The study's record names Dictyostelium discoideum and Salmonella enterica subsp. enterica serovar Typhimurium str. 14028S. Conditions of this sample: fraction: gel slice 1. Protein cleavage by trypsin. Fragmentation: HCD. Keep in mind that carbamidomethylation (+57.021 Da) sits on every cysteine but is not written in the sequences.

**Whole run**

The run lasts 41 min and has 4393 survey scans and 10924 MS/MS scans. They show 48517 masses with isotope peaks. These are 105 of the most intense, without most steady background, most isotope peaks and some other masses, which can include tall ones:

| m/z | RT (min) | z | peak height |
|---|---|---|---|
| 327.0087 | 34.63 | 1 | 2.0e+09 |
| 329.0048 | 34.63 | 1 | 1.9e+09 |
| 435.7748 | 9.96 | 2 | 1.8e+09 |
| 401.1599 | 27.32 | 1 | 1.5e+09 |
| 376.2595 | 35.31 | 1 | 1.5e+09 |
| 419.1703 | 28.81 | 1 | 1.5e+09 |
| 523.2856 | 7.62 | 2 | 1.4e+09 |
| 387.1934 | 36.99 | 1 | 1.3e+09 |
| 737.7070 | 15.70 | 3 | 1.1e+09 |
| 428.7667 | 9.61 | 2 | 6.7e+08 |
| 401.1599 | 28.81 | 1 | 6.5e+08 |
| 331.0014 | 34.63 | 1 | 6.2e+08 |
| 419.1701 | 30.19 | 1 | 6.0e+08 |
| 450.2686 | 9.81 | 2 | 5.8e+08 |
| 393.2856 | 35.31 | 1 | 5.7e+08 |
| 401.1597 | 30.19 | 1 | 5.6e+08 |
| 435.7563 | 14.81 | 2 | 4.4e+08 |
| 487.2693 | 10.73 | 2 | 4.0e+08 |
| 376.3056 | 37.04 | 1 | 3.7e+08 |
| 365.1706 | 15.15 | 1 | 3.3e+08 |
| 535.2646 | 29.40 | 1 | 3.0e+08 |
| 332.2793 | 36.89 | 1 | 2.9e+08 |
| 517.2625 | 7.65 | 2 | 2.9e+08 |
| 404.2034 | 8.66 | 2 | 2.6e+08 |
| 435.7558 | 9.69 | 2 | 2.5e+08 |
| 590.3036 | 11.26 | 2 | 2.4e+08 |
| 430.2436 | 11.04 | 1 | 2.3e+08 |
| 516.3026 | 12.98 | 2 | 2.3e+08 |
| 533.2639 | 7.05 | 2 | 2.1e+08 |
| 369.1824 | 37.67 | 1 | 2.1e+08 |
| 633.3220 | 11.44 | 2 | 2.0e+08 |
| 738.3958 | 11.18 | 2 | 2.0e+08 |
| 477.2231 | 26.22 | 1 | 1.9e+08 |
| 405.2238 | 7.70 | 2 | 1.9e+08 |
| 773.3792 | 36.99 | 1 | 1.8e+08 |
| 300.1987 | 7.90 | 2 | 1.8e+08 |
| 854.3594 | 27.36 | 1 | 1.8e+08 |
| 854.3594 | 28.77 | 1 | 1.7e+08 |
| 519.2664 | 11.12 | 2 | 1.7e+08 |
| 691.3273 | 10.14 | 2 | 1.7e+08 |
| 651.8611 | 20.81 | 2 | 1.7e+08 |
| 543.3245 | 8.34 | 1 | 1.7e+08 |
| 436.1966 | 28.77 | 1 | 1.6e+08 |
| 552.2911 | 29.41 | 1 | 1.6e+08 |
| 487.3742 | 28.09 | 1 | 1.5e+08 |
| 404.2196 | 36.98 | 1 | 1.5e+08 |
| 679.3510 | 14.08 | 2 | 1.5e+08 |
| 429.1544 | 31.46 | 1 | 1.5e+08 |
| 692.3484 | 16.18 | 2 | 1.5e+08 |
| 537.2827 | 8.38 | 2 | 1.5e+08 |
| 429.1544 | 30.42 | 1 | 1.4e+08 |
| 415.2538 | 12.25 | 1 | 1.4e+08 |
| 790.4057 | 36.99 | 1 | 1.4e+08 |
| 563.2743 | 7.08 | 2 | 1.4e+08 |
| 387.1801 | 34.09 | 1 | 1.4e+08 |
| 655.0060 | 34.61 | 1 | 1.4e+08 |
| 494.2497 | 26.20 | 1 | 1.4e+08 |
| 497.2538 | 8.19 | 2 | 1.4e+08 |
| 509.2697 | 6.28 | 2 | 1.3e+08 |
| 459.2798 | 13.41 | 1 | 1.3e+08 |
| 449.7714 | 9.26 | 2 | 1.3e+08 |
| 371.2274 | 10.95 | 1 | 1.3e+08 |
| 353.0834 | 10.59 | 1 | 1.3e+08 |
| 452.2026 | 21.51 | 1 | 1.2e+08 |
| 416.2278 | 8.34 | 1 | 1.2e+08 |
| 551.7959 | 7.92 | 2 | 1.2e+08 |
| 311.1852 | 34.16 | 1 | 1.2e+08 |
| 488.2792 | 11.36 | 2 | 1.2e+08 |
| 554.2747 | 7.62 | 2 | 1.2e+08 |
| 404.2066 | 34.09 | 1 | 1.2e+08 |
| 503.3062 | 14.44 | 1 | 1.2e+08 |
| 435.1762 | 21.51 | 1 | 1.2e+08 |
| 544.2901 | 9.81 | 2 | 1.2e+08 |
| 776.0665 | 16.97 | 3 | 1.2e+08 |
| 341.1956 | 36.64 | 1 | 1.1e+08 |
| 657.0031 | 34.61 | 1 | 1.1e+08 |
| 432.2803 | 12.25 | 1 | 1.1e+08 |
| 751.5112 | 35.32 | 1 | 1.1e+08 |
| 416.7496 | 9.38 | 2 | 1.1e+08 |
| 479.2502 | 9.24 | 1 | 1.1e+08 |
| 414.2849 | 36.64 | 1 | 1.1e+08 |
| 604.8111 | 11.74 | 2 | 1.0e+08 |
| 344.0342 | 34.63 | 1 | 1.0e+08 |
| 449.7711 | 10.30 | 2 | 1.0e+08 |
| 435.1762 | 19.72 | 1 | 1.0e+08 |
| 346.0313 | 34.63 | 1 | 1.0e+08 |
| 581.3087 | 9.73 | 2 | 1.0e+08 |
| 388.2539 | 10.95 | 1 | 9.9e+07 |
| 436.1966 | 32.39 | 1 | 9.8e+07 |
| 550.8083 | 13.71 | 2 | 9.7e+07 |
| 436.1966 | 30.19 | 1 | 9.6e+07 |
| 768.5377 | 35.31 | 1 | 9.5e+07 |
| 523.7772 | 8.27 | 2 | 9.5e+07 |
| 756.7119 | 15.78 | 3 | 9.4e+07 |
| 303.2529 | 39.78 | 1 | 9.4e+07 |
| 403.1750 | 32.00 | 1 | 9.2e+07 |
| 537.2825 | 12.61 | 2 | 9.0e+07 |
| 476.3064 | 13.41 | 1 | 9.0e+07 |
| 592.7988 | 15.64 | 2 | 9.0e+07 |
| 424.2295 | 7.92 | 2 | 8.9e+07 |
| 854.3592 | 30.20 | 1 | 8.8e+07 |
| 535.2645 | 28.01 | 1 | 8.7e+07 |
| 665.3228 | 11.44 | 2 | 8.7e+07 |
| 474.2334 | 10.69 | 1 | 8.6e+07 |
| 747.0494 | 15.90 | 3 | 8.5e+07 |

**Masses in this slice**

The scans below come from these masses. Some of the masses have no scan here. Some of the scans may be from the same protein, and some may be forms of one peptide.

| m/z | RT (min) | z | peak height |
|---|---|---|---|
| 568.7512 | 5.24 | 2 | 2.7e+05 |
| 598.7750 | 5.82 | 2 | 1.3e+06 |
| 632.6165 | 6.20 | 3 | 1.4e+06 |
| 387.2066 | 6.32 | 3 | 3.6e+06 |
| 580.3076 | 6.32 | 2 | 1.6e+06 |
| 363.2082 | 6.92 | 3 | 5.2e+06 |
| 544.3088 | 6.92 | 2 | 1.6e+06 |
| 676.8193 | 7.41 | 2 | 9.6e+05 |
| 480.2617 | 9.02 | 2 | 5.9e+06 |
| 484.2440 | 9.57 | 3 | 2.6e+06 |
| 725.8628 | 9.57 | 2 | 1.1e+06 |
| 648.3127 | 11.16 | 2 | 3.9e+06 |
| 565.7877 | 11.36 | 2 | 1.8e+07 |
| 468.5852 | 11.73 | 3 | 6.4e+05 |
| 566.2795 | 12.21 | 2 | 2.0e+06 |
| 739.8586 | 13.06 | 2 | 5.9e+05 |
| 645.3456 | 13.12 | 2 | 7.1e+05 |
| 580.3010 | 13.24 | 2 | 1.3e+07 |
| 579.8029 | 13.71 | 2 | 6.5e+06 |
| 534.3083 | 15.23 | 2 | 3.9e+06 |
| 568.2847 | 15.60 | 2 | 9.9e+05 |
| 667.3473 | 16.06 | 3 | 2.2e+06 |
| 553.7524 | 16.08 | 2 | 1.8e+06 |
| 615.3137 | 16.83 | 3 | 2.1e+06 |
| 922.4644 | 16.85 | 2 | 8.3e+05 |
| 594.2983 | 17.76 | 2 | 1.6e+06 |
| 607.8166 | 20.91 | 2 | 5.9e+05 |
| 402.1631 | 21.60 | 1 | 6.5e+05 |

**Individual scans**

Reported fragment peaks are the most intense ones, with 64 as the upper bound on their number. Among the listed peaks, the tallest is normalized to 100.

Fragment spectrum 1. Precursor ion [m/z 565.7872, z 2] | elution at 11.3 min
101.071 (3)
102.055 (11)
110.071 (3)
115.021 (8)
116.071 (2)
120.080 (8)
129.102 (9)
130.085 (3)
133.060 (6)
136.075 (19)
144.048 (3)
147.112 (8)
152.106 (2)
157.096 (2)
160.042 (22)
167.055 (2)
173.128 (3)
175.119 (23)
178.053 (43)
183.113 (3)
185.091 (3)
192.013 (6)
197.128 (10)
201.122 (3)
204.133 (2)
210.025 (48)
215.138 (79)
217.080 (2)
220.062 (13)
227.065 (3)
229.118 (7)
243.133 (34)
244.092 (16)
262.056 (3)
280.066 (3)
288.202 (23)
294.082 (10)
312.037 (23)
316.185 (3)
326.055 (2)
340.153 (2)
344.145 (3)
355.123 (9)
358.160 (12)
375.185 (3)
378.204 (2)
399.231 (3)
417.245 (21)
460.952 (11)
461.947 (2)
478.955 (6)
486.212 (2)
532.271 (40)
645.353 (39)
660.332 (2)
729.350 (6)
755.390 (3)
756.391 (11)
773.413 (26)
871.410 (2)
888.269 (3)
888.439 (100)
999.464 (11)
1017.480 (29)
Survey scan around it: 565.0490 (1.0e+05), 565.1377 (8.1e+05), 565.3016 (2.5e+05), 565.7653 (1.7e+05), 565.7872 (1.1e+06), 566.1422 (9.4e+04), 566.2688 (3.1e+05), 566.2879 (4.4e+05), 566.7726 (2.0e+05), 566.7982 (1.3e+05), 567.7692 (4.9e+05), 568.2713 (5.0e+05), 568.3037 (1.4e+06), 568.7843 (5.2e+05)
Peaks accounted for: 175.119 y1 +R, 288.202 y2 +L, 417.245 y3 +E, 532.271 y4 +D, 645.353 y5 +I, 773.413 y6 +Q, 888.439 y7 +D, 1017.480 y8 +E, 243.133 b2 +LE, 358.160 b3 +D, 399.231 y3-H2O, 756.391 y6-NH3, 378.204 y6-H2O 2+, 871.410 y7-NH3, 999.464 y8-H2O, 340.153 b3-H2O, 215.138 a2, 201.122 internal ID-CO, 229.118 internal ID, 244.092 internal DQ, 101.071 imm(Q), 102.055 imm(E)
Best hit: LEDQIDELR (99%)
Source protein: Myosin-2 heavy chain (mhcA, P08799)

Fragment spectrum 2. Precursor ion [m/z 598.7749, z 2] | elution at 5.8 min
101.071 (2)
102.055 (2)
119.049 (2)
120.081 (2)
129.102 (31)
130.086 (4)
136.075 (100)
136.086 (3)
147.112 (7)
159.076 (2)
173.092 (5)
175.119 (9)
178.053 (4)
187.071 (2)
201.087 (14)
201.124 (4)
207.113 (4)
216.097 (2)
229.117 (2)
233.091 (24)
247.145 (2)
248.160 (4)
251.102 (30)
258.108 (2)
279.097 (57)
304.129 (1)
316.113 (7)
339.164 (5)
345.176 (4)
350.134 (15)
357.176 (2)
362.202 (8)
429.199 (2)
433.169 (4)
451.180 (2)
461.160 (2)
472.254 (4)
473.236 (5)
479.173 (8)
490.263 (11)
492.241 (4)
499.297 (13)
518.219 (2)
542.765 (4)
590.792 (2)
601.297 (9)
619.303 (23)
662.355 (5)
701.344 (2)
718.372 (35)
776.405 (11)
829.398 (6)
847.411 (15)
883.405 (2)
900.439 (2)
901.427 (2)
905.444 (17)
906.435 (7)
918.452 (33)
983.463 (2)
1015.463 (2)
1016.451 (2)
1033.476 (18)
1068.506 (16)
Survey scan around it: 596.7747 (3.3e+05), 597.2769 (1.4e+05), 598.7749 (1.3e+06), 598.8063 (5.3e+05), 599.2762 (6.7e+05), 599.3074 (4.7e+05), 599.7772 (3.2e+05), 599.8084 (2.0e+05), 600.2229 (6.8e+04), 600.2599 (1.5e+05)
Peaks accounted for: 147.112 y1 +K, 248.160 y2 +T, 362.202 y3 +N, 490.263 y4 +Q, 619.303 y5 +E, 718.372 y6 +V, 847.411 y7 +E, 918.452 y8 +A, 1033.476 y9 +D, 279.097 b2 +YD, 350.134 b3 +A, 479.173 b4 +E, 129.102 y1-H2O, 130.086 y1-NH3, 345.176 y3-NH3, 472.254 y4-H2O, 473.236 y4-NH3, 601.297 y5-H2O, 701.344 y6-NH3, 829.398 y7-H2O, 900.439 y8-H2O, 901.427 y8-NH3, 1015.463 y9-H2O, 1016.451 y9-NH3, 461.160 b4-H2O, 251.102 a2, 451.180 a4, 159.076 internal DA-CO, 173.092 internal AE-CO, 187.071 internal DA, 201.087 internal AE, 201.124 internal EV-CO, 216.097 internal NT, 229.117 internal EV, 258.108 internal EQ, 316.113 internal DAE, 339.164 internal VEQ-H2O, 357.176 internal VEQ, 429.199 internal AEVE, 101.071 imm(Q), 102.055 imm(E), 136.075 imm(Y)
Best hit: YDAEVEQNTK (99%)
Source protein: Myosin-2 heavy chain (mhcA, P08799)
Looks chimeric with: KYENYPVQR (2+, m/z 598.81): 175.119 y1, 499.297 y4, 776.405 y6, 905.444 y7, 1068.506 y8

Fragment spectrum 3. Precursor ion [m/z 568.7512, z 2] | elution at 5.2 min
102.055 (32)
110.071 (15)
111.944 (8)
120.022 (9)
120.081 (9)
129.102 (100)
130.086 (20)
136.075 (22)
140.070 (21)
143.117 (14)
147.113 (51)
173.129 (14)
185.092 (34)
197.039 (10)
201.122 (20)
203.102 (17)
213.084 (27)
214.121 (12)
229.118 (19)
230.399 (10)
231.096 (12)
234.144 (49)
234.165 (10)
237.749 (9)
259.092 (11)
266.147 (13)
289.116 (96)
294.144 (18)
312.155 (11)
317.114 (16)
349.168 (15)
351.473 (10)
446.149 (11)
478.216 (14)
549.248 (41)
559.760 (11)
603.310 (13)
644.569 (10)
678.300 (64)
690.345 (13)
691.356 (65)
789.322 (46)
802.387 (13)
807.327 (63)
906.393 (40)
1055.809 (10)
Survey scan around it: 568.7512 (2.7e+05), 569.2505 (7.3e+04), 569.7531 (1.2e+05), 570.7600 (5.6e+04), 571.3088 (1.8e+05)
Peaks accounted for: 147.113 y1 +K, 234.144 y2 +S, 349.168 y3 +D, 478.216 y4 +E, 549.248 y5 +A, 678.300 y6 +E, 807.327 y7 +E, 906.393 y8 +V, 231.096 b2 +ET, 129.102 y1-H2O, 130.086 y1-NH3, 789.322 y7-H2O, 213.084 b2-H2O, 312.155 b3-H2O, 102.055 a1, 203.102 a2, 173.129 internal TV-CO, 201.122 internal TV, 229.118 internal VE, 259.092 internal EE
Best hit: ETVEEAEDSK (99%)
Source protein: Myosin-2 heavy chain (mhcA, P08799)

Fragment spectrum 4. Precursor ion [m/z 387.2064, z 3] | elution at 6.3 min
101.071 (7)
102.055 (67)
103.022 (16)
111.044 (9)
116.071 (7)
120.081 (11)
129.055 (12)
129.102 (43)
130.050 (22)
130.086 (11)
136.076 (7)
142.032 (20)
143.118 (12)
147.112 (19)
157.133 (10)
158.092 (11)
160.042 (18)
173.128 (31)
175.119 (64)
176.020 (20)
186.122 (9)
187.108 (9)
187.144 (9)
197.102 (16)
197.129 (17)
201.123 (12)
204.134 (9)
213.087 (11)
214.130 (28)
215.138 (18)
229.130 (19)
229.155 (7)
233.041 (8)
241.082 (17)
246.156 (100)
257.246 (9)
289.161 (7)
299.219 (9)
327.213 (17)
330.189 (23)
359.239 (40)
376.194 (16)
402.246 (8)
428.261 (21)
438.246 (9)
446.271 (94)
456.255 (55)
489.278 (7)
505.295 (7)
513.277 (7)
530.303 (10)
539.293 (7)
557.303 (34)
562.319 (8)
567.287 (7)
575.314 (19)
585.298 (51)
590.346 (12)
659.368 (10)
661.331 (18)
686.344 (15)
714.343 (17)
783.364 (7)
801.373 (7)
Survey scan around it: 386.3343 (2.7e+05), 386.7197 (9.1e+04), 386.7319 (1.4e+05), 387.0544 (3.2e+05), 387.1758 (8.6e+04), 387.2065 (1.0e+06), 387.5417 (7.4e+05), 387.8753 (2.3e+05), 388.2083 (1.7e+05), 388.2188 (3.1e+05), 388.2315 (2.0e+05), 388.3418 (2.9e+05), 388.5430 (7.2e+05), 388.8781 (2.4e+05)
Peaks accounted for: 175.119 y1 +R, 246.156 y2 +A, 359.239 y3 +I, 446.271 y4 +S, 575.314 y5 +E, 214.130 b2 +GR, 327.213 b3 +L, 456.255 b4 +E, 585.298 b5 +E, 714.343 b6 +E, 801.373 b7 +S, 158.092 y1-NH3, 229.130 y2-NH3, 428.261 y4-H2O, 557.303 y5-H2O, 686.344 y6-H2O, 197.102 b2-NH3, 438.246 b4-H2O, 567.287 b5-H2O, 783.364 b7-H2O, 299.219 a3, 173.128 internal SI-CO, 201.123 internal SI, 102.055 imm(E)
Best hit: GRLEEESIAR (99%)
Source protein: Myosin-2 heavy chain (mhcA, P08799)

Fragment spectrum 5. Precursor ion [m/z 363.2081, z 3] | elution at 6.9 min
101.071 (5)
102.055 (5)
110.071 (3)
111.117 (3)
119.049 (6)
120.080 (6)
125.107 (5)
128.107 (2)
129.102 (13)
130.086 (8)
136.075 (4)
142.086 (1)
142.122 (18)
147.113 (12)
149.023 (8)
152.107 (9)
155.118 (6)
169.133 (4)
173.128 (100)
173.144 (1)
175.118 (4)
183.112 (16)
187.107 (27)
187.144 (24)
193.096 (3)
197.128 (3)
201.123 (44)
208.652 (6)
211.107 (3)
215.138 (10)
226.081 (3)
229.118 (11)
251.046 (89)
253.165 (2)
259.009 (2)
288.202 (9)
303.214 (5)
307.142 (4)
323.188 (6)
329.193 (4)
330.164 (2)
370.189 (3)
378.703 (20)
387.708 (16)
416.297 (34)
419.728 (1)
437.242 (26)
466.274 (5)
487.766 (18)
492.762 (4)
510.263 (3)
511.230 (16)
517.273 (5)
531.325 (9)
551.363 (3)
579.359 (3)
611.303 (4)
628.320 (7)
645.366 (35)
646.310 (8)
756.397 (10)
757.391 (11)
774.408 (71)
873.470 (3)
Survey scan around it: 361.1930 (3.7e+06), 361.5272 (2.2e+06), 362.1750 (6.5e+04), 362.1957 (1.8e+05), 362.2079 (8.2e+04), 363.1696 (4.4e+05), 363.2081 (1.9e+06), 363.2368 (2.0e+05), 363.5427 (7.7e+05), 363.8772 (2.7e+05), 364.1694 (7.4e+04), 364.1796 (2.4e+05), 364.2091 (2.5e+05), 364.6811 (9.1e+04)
Peaks accounted for: 147.113 y1 +K, 303.214 y2 +R, 416.297 y3 +L, 208.652 y3 2+, 531.325 y4 +D, 645.366 y5 +N, 323.188 y5 2+, 774.408 y6 +E, 387.708 y6 2+, 873.470 y7 +V, 437.242 y7 2+, 487.766 y8 2+ +T, 215.138 b2 +LT, 129.102 y1-H2O, 130.086 y1-NH3, 756.397 y6-H2O, 378.703 y6-H2O 2+, 197.128 b2-H2O, 187.144 a2, 173.128 internal TV-CO, 183.112 internal TV-H2O, 201.123 internal TV, 211.107 internal VE-H2O, 229.118 internal VE, 330.164 internal TVE, 102.055 imm(E)
Best hit: LTVENDLRK (99%)
Source protein: Myosin-2 heavy chain (mhcA, P08799)

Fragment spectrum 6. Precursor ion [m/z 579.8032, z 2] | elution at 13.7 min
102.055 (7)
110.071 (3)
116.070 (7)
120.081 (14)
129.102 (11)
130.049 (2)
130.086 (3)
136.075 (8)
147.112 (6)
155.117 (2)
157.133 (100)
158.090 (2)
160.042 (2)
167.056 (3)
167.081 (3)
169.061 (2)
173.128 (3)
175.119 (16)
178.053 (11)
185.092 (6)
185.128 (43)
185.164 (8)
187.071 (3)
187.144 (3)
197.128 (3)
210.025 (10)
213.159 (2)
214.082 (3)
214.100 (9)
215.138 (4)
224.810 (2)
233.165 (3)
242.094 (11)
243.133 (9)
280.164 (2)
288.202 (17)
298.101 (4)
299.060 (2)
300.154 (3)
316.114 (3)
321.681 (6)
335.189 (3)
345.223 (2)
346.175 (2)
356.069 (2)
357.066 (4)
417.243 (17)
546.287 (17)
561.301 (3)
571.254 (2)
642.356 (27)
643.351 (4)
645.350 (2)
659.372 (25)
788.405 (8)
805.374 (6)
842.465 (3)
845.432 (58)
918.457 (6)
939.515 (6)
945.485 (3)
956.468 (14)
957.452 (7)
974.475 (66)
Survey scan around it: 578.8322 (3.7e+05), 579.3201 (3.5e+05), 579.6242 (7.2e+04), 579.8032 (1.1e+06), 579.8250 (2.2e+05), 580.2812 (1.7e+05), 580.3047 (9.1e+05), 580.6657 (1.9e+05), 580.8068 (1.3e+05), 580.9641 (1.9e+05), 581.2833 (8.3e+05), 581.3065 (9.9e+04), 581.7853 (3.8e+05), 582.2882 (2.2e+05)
Peaks accounted for: 175.119 y1 +R, 288.202 y2 +L, 417.243 y3 +E, 546.287 y4 +E, 659.372 y5 +L, 788.405 y6 +E, 845.432 y7 +G, 974.475 y8 +E, 185.128 b2 +AL, 158.090 y1-NH3, 956.468 y8-H2O, 957.452 y8-NH3, 157.133 a2, 169.061 internal EG-H2O, 187.071 internal EG, 215.138 internal LE-CO, 243.133 internal LE, 298.101 internal EGE-H2O, 300.154 internal LEG, 316.114 internal EGE, 102.055 imm(E)
Best hit: ALEGELEELR (99%)
Source protein: Myosin-2 heavy chain (mhcA, P08799)

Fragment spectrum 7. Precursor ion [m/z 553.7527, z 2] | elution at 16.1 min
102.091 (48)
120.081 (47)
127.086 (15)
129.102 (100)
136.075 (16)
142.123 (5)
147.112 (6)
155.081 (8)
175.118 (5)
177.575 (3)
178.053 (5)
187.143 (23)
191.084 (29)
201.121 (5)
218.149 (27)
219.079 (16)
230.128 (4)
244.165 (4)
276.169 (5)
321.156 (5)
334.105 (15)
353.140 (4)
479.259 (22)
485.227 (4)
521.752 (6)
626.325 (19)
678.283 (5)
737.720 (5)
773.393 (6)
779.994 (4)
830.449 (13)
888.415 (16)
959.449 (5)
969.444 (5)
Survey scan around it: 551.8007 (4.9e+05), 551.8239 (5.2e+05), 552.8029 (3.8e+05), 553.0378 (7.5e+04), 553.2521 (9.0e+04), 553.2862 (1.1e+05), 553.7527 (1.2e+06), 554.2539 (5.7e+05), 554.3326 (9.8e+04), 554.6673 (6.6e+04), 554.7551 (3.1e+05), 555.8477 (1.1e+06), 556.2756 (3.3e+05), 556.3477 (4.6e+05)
Peaks accounted for: 218.149 y2 +KA, 479.259 y5 +GGF, 626.325 y6 +F, 773.393 y7 +F, 888.415 y8 +D, 959.449 y9 +A, 219.079 b2 +M(ox)A, 334.105 b3 +D, 201.121 y2-NH3, 155.081 b2-CH4SO, 678.283 b7-CH4SO, 191.084 a2, 521.752 precursor-CH4SO 2+, 276.169 internal FK, 120.081 imm(F)
Best hit: M(ox)ADFFGGFKA (99%)
Source protein: Myosin-2 heavy chain (mhcA, P08799)

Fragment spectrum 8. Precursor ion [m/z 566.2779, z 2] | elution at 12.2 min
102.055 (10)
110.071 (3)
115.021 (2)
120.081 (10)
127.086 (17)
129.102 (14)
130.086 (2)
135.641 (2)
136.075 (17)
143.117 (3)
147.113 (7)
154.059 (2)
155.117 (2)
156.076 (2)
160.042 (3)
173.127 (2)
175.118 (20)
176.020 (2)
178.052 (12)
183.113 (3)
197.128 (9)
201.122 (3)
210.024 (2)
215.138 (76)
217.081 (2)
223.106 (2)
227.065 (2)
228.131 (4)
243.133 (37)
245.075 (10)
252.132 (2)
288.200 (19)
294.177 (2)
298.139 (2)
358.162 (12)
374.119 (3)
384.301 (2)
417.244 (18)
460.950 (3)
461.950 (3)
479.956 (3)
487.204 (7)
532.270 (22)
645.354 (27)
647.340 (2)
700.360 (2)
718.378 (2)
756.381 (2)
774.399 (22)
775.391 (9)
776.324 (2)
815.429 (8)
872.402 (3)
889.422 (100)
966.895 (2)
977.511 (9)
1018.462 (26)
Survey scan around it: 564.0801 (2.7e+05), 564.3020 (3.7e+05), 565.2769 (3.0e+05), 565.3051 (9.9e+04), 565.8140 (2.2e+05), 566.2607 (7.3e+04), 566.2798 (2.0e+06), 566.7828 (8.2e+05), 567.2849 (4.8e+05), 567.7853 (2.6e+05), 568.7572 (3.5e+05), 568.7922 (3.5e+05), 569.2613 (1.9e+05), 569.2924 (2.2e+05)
Relative to scan 1, the neutral mass is about 0.98 Da heavier. Shared peaks include scan 1's b2, b3, y1, y2, y3, y4 and y5. Shifted by that mass: that scan's y6 to 774.399, y7 to 889.422, y8 to 1018.462.
Peaks accounted for: 175.118 y1 +R, 288.200 y2 +L, 417.244 y3 +E, 532.270 y4 +D, 645.354 y5 +I, 774.399 y6 +Q(deam), 889.422 y7 +D, 1018.462 y8 +E, 243.133 b2 +LE, 358.162 b3 +D, 487.204 b4 +Q(deam), 756.381 y6-H2O, 872.402 y7-NH3, 215.138 a2, 217.081 internal ED-CO, 227.065 internal ED-H2O, 245.075 internal ED, 374.119 internal EDQ(deam), 102.055 imm(E)
Best hit: LEDQ(deam)IDELR (99%)
Source protein: Myosin-2 heavy chain (mhcA, P08799)

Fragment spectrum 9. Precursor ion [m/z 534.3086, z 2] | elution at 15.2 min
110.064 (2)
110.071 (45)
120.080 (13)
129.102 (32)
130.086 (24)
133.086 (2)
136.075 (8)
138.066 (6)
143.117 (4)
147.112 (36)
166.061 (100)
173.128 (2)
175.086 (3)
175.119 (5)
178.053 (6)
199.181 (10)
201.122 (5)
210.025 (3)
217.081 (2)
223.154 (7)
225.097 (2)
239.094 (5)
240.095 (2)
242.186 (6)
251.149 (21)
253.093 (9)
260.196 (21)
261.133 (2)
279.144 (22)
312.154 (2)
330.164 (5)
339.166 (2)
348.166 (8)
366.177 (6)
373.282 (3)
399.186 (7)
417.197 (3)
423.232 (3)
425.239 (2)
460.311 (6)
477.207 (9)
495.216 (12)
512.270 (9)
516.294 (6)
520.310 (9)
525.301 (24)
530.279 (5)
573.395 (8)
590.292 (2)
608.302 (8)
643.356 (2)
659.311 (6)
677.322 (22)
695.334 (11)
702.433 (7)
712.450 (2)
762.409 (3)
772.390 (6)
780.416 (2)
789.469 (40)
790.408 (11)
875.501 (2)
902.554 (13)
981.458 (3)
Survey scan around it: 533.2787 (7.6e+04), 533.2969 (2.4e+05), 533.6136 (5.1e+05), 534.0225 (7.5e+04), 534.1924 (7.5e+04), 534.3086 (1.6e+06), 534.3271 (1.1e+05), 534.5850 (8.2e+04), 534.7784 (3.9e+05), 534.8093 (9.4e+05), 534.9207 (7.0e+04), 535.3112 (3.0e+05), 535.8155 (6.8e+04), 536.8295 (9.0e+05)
Peaks accounted for: 147.112 y1 +K, 260.196 y2 +L, 373.282 y3 +L, 460.311 y4 +S, 573.395 y5 +I, 702.433 y6 +E, 789.469 y7 +S, 902.554 y8 +L, 166.061 b1 +(fo)-H, 279.144 b2 +L, 366.177 b3 +S, 495.216 b4 +E, 608.302 b5 +I, 695.334 b6 +S, 129.102 y1-H2O, 130.086 y1-NH3, 242.186 y2-H2O, 261.133 b2-H2O, 477.207 b4-H2O, 590.292 b5-H2O, 677.322 b6-H2O, 339.166 b6-H2O 2+, 790.408 b7-H2O, 138.066 a1, 251.149 a2, 525.301 precursor-H2O 2+, 173.128 internal LS-CO, 201.122 internal LS, 217.081 internal SE, 312.154 internal LSE-H2O, 330.164 internal LSE, 417.197 internal SEIS, 110.071 imm(H)
Best hit: (fo)-HLSEISLLK (90%)
Source protein: Myosin-2 heavy chain (mhcA, P08799)

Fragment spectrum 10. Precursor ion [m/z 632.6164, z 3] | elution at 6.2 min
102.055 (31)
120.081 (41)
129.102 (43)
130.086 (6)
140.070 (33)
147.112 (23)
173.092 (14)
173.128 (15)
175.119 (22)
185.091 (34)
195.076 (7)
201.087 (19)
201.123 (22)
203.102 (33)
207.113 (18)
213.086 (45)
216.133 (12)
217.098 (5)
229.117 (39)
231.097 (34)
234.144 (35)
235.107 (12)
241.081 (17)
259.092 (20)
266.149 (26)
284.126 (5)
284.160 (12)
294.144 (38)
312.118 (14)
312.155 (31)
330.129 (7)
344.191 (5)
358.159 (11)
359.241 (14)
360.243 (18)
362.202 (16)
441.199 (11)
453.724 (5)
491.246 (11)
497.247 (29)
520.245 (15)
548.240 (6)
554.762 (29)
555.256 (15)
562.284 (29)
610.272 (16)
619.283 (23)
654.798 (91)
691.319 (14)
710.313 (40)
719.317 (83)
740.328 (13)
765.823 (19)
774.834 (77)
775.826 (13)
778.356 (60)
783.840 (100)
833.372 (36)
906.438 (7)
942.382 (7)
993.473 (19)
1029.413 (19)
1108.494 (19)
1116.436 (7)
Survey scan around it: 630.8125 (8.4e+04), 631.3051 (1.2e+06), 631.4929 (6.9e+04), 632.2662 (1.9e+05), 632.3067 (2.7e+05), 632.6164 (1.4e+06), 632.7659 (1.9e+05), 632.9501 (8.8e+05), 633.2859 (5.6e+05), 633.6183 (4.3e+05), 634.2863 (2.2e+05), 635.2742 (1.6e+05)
Against scan 3, the neutral mass is about 759.34 Da heavier. Recurring here: scan 3's b2, y1 and y2. Shifted by that mass: that scan's y3 to 1108.494 (y10 here).
Peaks accounted for: 147.112 y1 +K, 234.144 y2 +S, 362.202 y3 +Q, 491.246 y4 +E, 562.284 y5 +A, 691.319 y6 +E, 778.356 y7 +S, 906.438 y8 +K, 453.724 y8 2+, 993.473 y9 +S, 497.247 y9 2+, 1108.494 y10 +D, 554.762 y10 2+, 619.283 y11 2+ +E, 654.798 y12 2+ +A, 719.317 y13 2+ +E, 783.840 y14 2+ +E, 833.372 y15 2+ +V, 231.097 b2 +ET, 129.102 y1-H2O, 130.086 y1-NH3, 216.133 y2-H2O, 344.191 y3-H2O, 173.092 y3-NH3 2+, 610.272 y11-H2O 2+, 710.313 y13-H2O 2+, 774.834 y14-H2O 2+, 213.086 b2-H2O, 312.155 b3-H2O, 441.199 b4-H2O, 102.055 a1, 203.102 a2, 173.128 internal TV-CO, 201.087 internal EA, 201.123 internal TV, 229.117 internal VE, 241.081 internal EE-H2O, 259.092 internal EE, 312.118 internal EEA-H2O, 330.129 internal EEA, 358.159 internal VEE
Best hit: ETVEEAEDSKSEAEQSK (99%)
Source protein: Myosin-2 heavy chain (mhcA, P08799)

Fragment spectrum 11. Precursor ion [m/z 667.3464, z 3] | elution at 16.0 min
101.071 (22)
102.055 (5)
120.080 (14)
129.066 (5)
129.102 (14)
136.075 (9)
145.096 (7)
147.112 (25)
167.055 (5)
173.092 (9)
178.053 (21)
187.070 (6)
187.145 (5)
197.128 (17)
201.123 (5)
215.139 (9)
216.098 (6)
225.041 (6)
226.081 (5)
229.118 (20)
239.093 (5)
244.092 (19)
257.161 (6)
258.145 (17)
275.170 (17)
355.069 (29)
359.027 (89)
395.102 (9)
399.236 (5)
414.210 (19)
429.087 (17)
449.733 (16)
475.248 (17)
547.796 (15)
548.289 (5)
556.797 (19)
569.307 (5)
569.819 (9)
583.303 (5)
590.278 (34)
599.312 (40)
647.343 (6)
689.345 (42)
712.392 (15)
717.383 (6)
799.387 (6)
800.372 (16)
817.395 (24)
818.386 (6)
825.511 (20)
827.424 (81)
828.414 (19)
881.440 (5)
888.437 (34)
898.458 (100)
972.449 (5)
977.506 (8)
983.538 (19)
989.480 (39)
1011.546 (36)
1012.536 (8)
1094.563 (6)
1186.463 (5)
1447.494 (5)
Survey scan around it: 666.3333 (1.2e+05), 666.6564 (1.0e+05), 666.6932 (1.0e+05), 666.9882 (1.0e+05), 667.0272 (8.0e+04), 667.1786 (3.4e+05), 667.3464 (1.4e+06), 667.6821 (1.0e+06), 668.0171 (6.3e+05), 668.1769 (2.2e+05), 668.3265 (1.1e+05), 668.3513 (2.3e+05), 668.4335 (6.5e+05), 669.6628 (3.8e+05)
Peaks accounted for: 147.112 y1 +K, 275.170 y2 +Q, 475.248 y4 +AE, 590.278 y5 +D, 689.345 y6 +V, 817.395 y7 +Q, 888.437 y8 +A, 989.480 y9 +T, 399.236 b3 +RLE, 599.312 b5 +AE, 712.392 b6 +I, 827.424 b7 +D, 414.210 b7 2+, 898.458 b8 +A, 449.733 b8 2+, 1011.546 b9 +L, 556.797 b10 2+ +T, 129.102 y1-H2O, 257.161 y2-H2O, 258.145 y2-NH3, 799.387 y7-H2O, 800.372 y7-NH3, 972.449 y9-NH3, 881.440 b8-NH3, 1094.563 b10-H2O, 547.796 b10-H2O 2+, 548.289 b10-NH3 2+, 583.303 b11-H2O 2+, 647.343 b12-H2O 2+, 145.096 internal TA-CO, 173.092 internal TA, 187.070 internal DA, 187.145 internal LT-CO, 197.128 internal LT-H2O, 201.123 internal ID-CO, 215.139 internal LT, 229.118 internal ID, 101.071 imm(Q), 102.055 imm(E)
Best hit: RLEAEIDALTAQVDAEQK (99%)
Source protein: Myosin-2 heavy chain (mhcA, P08799)

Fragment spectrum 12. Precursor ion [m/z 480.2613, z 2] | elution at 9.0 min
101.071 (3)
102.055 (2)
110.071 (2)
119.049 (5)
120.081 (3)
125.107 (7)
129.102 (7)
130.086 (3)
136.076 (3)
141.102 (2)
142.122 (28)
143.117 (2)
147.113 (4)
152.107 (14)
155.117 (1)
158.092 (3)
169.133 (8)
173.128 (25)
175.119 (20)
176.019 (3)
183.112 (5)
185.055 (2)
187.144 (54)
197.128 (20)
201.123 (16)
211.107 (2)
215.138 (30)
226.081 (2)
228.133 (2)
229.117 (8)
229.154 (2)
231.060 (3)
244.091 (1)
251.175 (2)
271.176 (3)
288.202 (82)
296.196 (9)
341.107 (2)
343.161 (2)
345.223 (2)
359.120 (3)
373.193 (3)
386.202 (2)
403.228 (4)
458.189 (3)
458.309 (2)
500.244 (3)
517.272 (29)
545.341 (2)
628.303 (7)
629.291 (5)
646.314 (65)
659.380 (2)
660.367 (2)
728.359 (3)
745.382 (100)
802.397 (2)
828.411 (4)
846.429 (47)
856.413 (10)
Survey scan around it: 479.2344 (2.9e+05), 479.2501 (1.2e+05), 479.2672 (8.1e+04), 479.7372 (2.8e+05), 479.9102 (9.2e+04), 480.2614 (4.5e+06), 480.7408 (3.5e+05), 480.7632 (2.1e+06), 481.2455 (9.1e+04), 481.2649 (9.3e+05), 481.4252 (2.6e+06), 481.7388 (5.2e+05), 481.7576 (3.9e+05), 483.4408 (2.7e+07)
Compared with scan 5, the neutral mass is about 128.09 Da lighter. The peaks in common include scan 5's b2. Shifted by that mass: that scan's y2 to 175.119 (y1 here), y3 to 288.202 (y2 here), y4 to 403.228 (y3 here), y5 to 517.272 (y4 here), y6 to 646.314 (y5 here).
Peaks accounted for: 175.119 y1 +R, 288.202 y2 +L, 403.228 y3 +D, 517.272 y4 +N, 646.314 y5 +E, 745.382 y6 +V, 373.193 y6 2+, 846.429 y7 +T, 215.138 b2 +LT, 158.092 y1-NH3, 271.176 y2-NH3, 386.202 y3-NH3, 500.244 y4-NH3, 628.303 y5-H2O, 629.291 y5-NH3, 728.359 y6-NH3, 828.411 y7-H2O, 197.128 b2-H2O, 296.196 b3-H2O, 187.144 a2, 173.128 internal TV-CO, 183.112 internal TV-H2O, 201.123 internal TV, 211.107 internal VE-H2O, 226.081 internal EN-H2O, 229.117 internal VE, 244.091 internal EN, 341.107 internal END-H2O, 343.161 internal VEN, 359.120 internal END, 458.189 internal VEND, 102.055 imm(E)
Best hit: LTVENDLR (99%)
Source protein: Myosin-2 heavy chain (mhcA, P08799)

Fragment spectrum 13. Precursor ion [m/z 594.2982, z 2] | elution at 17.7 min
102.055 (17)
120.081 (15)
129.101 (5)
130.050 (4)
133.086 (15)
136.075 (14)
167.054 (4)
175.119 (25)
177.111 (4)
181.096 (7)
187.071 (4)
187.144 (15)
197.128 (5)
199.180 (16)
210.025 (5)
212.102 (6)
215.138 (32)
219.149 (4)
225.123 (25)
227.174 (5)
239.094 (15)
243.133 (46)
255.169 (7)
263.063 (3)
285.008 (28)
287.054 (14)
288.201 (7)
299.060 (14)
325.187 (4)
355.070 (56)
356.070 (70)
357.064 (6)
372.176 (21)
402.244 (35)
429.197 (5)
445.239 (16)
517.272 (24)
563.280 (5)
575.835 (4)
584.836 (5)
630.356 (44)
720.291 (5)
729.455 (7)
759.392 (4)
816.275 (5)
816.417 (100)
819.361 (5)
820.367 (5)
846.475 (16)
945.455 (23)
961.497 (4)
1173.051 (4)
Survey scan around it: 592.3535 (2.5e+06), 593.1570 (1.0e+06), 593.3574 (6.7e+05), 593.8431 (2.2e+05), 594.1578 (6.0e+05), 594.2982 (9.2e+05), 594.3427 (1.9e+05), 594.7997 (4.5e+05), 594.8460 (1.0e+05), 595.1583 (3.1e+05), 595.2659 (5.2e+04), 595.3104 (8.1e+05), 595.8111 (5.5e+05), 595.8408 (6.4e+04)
Peaks accounted for: 175.119 y1 +R, 288.201 y2 +L, 402.244 y3 +N, 517.272 y4 +D, 630.356 y5 +I, 759.392 y6 +E, 816.417 y7 +G, 945.455 y8 +E, 130.050 b1 +(fo)-T, 243.133 b2 +L, 372.176 b3 +E, 429.197 b4 +G, 225.123 b2-H2O, 102.055 a1, 215.138 a2, 187.071 internal EG
Best hit: (fo)-TLEGEIDNLR (85%)
Source protein: Myosin-2 heavy chain (mhcA, P08799)

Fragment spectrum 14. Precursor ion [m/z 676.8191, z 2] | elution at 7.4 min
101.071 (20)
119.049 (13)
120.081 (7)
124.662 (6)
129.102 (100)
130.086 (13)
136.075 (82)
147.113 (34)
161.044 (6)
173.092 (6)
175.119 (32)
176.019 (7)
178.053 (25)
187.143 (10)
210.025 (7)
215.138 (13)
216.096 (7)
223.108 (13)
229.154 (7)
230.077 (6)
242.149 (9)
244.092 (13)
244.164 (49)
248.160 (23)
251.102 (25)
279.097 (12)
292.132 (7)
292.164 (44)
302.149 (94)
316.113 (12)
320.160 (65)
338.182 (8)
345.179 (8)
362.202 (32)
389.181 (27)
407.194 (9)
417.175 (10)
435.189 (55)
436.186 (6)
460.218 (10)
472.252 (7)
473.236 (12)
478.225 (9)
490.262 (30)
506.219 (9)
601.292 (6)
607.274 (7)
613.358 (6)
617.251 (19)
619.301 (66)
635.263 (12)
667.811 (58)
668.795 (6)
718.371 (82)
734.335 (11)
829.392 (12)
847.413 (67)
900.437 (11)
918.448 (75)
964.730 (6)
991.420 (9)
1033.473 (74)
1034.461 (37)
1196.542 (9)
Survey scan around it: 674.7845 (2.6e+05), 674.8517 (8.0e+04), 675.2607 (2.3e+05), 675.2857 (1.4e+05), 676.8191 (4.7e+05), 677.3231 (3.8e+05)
Against scan 2, the neutral mass is about 156.09 Da heavier. Recurring here: that scan's y2, y3, y4, y5, y6, y7, y8 and y9. Moved by the same mass: that scan's b2 to 435.189 (b3 here), b3 to 506.219 (b4 here), b4 to 635.263 (b5 here).
Peaks accounted for: 147.113 y1 +K, 248.160 y2 +T, 362.202 y3 +N, 490.262 y4 +Q, 619.301 y5 +E, 718.371 y6 +V, 847.413 y7 +E, 918.448 y8 +A, 1033.473 y9 +D, 1196.542 y10 +Y, 320.160 b2 +(fo)-KY, 435.189 b3 +D, 506.219 b4 +A, 635.263 b5 +E, 734.335 b6 +V, 991.420 b8 +EQ, 130.086 y1-NH3, 345.179 y3-NH3, 472.252 y4-H2O, 473.236 y4-NH3, 601.292 y5-H2O, 829.392 y7-H2O, 900.437 y8-H2O, 302.149 b2-H2O, 417.175 b3-H2O, 617.251 b5-H2O, 129.102 a1, 292.164 a2, 407.194 a3, 478.225 a4, 607.274 a5, 667.811 precursor-H2O 2+, 216.096 internal NT, 251.102 internal YD-CO, 279.097 internal YD, 316.113 internal DAE, 101.071 imm(Q), 136.075 imm(Y)
Best hit: (fo)-KYDAEVEQNTK (75%); K(fo)YDAEVEQNTK (15%)
Source protein: Myosin-2 heavy chain (mhcA, P08799)

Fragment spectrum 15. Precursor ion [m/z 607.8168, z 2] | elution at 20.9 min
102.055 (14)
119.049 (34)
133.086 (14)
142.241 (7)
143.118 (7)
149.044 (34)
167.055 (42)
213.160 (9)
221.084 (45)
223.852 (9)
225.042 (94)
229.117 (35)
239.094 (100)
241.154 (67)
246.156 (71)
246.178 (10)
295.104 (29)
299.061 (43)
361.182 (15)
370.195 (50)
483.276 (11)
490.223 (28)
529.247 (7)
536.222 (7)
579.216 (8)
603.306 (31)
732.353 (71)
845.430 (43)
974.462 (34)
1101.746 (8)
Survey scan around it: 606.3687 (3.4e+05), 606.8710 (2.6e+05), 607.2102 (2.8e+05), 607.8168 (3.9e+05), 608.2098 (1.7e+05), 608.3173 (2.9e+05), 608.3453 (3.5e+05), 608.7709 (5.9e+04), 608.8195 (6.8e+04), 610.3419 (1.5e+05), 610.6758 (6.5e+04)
Peaks accounted for: 246.156 y2 +AR, 361.182 y3 +D, 490.223 y4 +E, 603.306 y5 +L, 732.353 y6 +E, 845.430 y7 +L, 974.462 y8 +E, 241.154 b2 +(fo)-LV, 370.195 b3 +E, 483.276 b4 +L, 213.160 a2, 229.117 internal VE, 102.055 imm(E)
Best hit: (fo)-LVELELEDAR (85%)
Source protein: Myosin-2 heavy chain (mhcA, P08799)

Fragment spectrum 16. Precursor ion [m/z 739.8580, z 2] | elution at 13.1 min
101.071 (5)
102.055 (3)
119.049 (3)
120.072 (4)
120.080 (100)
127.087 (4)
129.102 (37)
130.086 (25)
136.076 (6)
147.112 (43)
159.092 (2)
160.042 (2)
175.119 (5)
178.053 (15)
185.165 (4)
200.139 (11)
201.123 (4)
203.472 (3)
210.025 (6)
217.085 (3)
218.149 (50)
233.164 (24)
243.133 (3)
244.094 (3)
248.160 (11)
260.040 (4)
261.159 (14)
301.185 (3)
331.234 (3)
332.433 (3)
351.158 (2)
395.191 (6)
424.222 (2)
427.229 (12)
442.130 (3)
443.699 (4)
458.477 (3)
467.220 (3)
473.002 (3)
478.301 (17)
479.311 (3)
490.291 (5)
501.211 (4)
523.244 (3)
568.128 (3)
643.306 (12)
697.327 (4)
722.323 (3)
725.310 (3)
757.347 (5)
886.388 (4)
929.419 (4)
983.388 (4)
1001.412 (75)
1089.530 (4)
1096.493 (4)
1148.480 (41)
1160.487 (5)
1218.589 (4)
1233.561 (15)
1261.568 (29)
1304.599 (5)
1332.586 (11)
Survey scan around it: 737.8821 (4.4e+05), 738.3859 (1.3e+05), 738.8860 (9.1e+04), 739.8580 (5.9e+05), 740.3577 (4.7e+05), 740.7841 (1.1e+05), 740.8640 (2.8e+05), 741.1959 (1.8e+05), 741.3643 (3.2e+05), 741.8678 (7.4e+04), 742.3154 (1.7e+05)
Peaks accounted for: 147.112 y1 +K, 218.149 y2 +A, 331.234 y3 +L, 478.301 y4 +F, 427.229 b3 +(fo)-RLE, 643.306 b5 +SE, 757.347 b6 +N, 886.388 b7 +E, 443.699 b7 2+, 1001.412 b8 +D, 501.211 b8 2+, 1148.480 b9 +F, 1261.568 b10 +L, 129.102 y1-H2O, 130.086 y1-NH3, 200.139 y2-H2O, 201.123 y2-NH3, 233.164 internal FL-CO, 243.133 internal LE, 244.094 internal EN, 261.159 internal FL, 102.055 imm(E), 120.080 imm(F)
Best hit: (fo)-RLESENEDFLAK (65%)
Source protein: Myosin-2 heavy chain (mhcA, P08799), if the peptide is right

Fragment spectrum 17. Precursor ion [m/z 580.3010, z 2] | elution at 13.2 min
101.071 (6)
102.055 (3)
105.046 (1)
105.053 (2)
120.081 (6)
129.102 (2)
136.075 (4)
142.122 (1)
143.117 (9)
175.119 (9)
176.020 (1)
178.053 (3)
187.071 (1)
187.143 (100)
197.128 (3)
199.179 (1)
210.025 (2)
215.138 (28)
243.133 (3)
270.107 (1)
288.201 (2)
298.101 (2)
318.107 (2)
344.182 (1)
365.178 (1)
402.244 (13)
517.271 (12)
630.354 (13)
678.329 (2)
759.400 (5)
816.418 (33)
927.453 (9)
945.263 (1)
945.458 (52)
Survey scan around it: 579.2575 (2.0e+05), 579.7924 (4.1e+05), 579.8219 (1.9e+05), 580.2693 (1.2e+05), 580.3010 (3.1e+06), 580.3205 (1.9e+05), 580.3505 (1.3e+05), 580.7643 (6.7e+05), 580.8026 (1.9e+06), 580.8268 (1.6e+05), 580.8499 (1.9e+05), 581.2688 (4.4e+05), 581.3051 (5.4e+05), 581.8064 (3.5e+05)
Compared with scan 13, the neutral mass is about 27.99 Da lighter. The peaks in common include scan 13's y1, y2, y3, y4, y5, y6, y7 and y8. Moved by the same mass: that scan's b2 to 215.138, b3 to 344.182.
Peaks accounted for: 175.119 y1 +R, 288.201 y2 +L, 402.244 y3 +N, 517.271 y4 +D, 630.354 y5 +I, 759.400 y6 +E, 816.418 y7 +G, 945.458 y8 +E, 215.138 b2 +TL, 344.182 b3 +E, 927.453 y8-H2O, 197.128 b2-H2O, 187.143 a2, 187.071 internal EG, 243.133 internal LE, 102.055 imm(E)
Best hit: TLEGEIDNLR (99%)
Source protein: Myosin-2 heavy chain (mhcA, P08799)

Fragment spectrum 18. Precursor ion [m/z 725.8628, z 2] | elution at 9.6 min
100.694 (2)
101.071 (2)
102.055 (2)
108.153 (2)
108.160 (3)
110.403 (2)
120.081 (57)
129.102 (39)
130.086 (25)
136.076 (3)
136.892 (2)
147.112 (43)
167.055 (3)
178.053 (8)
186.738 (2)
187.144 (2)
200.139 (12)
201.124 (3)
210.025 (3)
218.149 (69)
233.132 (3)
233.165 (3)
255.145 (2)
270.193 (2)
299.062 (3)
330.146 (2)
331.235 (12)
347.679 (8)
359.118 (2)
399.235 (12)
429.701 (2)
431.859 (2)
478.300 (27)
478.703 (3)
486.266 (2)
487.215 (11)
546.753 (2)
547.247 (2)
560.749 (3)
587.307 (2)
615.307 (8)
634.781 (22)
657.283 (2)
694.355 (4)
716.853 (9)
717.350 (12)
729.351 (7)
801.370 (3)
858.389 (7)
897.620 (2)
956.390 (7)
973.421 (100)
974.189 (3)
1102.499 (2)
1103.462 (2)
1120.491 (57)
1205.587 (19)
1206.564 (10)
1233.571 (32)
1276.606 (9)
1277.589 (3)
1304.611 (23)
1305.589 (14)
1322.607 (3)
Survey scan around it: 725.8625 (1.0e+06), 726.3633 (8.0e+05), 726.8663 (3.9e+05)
Peaks accounted for: 147.112 y1 +K, 218.149 y2 +A, 331.235 y3 +L, 478.300 y4 +F, 270.193 b2 +RL, 399.235 b3 +E, 486.266 b4 +S, 615.307 b5 +E, 729.351 b6 +N, 858.389 b7 +E, 429.701 b7 2+, 973.421 b8 +D, 487.215 b8 2+, 1120.491 b9 +F, 560.749 b9 2+, 1233.571 b10 +L, 1304.611 b11 +A, 129.102 y1-H2O, 130.086 y1-NH3, 200.139 y2-H2O, 201.124 y2-NH3, 1276.606 y11-H2O, 1277.589 y11-NH3, 956.390 b8-NH3, 478.703 b8-NH3 2+, 1103.462 b9-NH3, 716.853 precursor-H2O 2+, 717.350 precursor-NH3 2+, 359.118 internal NED, 102.055 imm(E), 120.081 imm(F)
Best hit: RLESENEDFLAK (99%)
Source protein: Myosin-2 heavy chain (mhcA, P08799)

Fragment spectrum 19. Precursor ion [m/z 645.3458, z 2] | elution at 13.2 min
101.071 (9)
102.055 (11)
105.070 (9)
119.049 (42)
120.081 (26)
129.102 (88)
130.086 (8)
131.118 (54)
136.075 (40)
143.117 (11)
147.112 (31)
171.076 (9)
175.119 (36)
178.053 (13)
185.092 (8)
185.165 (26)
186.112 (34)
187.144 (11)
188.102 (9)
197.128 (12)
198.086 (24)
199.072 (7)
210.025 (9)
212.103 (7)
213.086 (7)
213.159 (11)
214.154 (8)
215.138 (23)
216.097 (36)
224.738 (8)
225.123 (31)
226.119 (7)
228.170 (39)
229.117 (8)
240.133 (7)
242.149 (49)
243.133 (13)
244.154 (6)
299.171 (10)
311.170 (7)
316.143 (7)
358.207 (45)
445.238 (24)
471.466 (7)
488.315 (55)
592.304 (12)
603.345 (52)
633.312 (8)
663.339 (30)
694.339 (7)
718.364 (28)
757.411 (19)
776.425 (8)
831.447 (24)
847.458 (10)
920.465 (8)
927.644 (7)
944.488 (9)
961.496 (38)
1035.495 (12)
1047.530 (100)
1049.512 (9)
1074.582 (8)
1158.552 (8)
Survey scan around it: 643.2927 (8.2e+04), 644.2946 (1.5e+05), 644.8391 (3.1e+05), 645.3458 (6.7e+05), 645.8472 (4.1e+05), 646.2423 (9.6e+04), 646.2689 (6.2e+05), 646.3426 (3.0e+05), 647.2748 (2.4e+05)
Peaks accounted for: 147.112 y1 +K, 358.207 y3 +PN, 445.238 y4 +S, 592.304 y5 +F, 663.339 y6 +A, 776.425 y7 +L, 847.458 y8 +A, 961.496 y9 +N, 1074.582 y10 +I, 216.097 b2 +NT, 129.102 y1-H2O, 130.086 y1-NH3, 944.488 y9-NH3, 198.086 b2-H2O, 199.072 b2-NH3, 311.170 b3-H2O, 188.102 a2, 299.171 internal INA, 120.081 imm(F)
Best hit: NTINALAFSPNK (99%)
Source protein: Small ribosomal subunit protein RACK1 (gpbB, P46800)
Looks chimeric with: LQSELDDLTVR (2+, m/z 644.84): 175.119 y1, 242.149 b2, 488.315 y4, 603.345 y5, 718.364 y6, 831.447 y7, 1047.530 y9

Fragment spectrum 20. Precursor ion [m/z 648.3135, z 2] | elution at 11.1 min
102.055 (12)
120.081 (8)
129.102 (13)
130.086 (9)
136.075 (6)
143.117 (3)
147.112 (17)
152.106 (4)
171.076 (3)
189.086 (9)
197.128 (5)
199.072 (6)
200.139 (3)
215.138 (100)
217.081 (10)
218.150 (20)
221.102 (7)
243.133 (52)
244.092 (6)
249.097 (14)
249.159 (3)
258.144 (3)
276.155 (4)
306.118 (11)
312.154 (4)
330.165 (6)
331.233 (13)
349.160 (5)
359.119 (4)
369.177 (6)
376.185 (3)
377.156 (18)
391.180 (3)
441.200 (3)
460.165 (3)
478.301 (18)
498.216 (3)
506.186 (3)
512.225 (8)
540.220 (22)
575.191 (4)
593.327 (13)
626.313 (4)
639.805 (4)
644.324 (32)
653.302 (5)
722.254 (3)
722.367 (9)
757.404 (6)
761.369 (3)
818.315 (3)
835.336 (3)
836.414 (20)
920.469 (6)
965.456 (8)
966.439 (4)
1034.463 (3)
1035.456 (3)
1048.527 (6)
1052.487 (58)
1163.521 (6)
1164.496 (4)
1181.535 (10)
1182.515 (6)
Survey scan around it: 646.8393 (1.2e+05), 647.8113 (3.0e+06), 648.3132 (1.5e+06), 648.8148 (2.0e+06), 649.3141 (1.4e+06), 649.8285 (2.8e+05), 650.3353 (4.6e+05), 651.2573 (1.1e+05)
Peaks accounted for: 147.112 y1 +K, 218.150 y2 +A, 331.233 y3 +L, 478.301 y4 +F, 593.327 y5 +D, 722.367 y6 +E, 836.414 y7 +N, 965.456 y8 +E, 1052.487 y9 +S, 1181.535 y10 +E, 243.133 b2 +LE, 330.165 b3 +S, 129.102 y1-H2O, 130.086 y1-NH3, 200.139 y2-H2O, 1035.456 y9-NH3, 1163.521 y10-H2O, 1164.496 y10-NH3, 312.154 b3-H2O, 441.200 b4-H2O, 215.138 a2, 189.086 internal ES-CO, 199.072 internal ES-H2O, 217.081 internal ES, 244.092 internal EN, 359.119 internal NED, 376.185 internal DFL, 460.165 internal ESEN, 506.186 internal NEDF, 102.055 imm(E), 120.081 imm(F)
Best hit: LESENEDFLAK with an M+1 precursor (99%)
Source protein: Myosin-2 heavy chain (mhcA, P08799)

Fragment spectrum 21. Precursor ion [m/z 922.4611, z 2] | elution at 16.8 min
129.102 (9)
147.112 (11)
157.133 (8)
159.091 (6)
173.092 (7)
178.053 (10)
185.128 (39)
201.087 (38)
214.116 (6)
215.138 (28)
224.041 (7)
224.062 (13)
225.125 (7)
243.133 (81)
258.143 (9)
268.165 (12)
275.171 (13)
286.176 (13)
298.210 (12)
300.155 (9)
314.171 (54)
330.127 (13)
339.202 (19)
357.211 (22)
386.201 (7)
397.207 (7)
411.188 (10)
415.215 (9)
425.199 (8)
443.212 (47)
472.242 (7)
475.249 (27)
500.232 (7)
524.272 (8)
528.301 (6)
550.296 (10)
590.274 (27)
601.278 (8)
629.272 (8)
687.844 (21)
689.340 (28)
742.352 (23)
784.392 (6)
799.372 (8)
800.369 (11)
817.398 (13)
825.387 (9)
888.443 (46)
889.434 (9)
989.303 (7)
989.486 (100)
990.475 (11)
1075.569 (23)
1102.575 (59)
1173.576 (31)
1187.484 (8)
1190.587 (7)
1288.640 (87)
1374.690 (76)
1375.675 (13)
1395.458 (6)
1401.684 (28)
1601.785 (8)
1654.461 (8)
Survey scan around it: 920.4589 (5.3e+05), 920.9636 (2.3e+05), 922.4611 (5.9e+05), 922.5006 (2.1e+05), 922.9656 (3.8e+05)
Against scan 11, the neutral mass is about 156.11 Da lighter. Shared peaks include that scan's y1, y2, y4, y5, y6, y7, y8 and y9. Moved by the same mass: that scan's b3 to 243.133 (b2 here), b5 to 443.212 (b4 here), b8 to 742.352 (b7 here).
Peaks accounted for: 147.112 y1 +K, 275.171 y2 +Q, 475.249 y4 +AE, 590.274 y5 +D, 689.340 y6 +V, 817.398 y7 +Q, 888.443 y8 +A, 989.486 y9 +T, 1102.575 y10 +L, 1288.640 y12 +DA, 1601.785 y15 +AEI, 243.133 b2 +LE, 314.171 b3 +A, 443.212 b4 +E, 742.352 b7 +IDA, 129.102 y1-H2O, 258.143 y2-NH3, 386.201 y3-H2O, 800.369 y7-NH3, 225.125 b2-H2O, 425.199 b4-H2O, 215.138 a2, 286.176 a3, 415.215 a4, 157.133 internal AL-CO, 173.092 internal TA, 185.128 internal AL, 201.087 internal EA, 300.155 internal IDA, 330.127 internal EAE, 357.211 internal ALTA
Best hit: LEAEIDALTAQVDAEQK (90%)
Source protein: Myosin-2 heavy chain (mhcA, P08799)

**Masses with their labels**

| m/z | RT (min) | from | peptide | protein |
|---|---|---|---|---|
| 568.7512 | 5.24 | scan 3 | ETVEEAEDSK | mhcA |
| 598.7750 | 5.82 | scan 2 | YDAEVEQNTK | mhcA |
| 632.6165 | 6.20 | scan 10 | ETVEEAEDSKSEAEQSK | mhcA |
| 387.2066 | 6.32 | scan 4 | GRLEEESIAR | mhcA |
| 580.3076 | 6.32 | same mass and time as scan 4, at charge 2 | GRLEEESIAR | mhcA |
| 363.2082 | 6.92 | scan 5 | LTVENDLRK | mhcA |
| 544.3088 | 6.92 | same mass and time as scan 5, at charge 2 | LTVENDLRK | mhcA |
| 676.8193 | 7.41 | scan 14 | (fo)-KYDAEVEQNTK (site uncertain) | mhcA |
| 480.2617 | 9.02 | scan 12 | LTVENDLR | mhcA |
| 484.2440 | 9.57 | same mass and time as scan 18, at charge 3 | RLESENEDFLAK | mhcA |
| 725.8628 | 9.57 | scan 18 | RLESENEDFLAK | mhcA |
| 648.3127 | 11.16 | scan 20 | LESENEDFLAK with an M+1 precursor | mhcA |
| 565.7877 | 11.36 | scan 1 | LEDQIDELR | mhcA |
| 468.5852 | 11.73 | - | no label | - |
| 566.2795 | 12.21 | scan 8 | LEDQ(deam)IDELR | mhcA |
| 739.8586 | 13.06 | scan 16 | (fo)-RLESENEDFLAK (uncertain) | mhcA, if the peptide is right |
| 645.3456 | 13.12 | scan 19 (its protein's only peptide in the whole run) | NTINALAFSPNK | gpbB (rests on one peptide) |
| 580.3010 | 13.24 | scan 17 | TLEGEIDNLR | mhcA |
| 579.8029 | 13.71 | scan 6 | ALEGELEELR | mhcA |
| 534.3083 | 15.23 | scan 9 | (fo)-HLSEISLLK | mhcA |
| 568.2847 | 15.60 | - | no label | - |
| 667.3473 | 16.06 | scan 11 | RLEAEIDALTAQVDAEQK | mhcA |
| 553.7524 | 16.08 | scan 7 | M(ox)ADFFGGFKA | mhcA |
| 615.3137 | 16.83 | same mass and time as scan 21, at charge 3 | LEAEIDALTAQVDAEQK | mhcA |
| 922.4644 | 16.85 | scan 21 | LEAEIDALTAQVDAEQK | mhcA |
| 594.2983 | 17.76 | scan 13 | (fo)-TLEGEIDNLR | mhcA |
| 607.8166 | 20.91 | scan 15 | (fo)-LVELELEDAR | mhcA |
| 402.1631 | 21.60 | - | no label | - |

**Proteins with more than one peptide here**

- Scans 1, 2, 3, 4, 5, 6, 7, 8, 9, 10, 11, 12, 13, 14, 15, 17, 18, 20 and 21: 17 peptides of Myosin-2 heavy chain (mhcA, P08799). These scans cover residues 1742-1752, 1787-1798, 1844-1852, 1871-1880, 1899-1925, 1927-1936, 1965-1974, 1983-2000, 2059-2076 and 2107-2116 of its 2116 residues. Scan 16 may belong here too.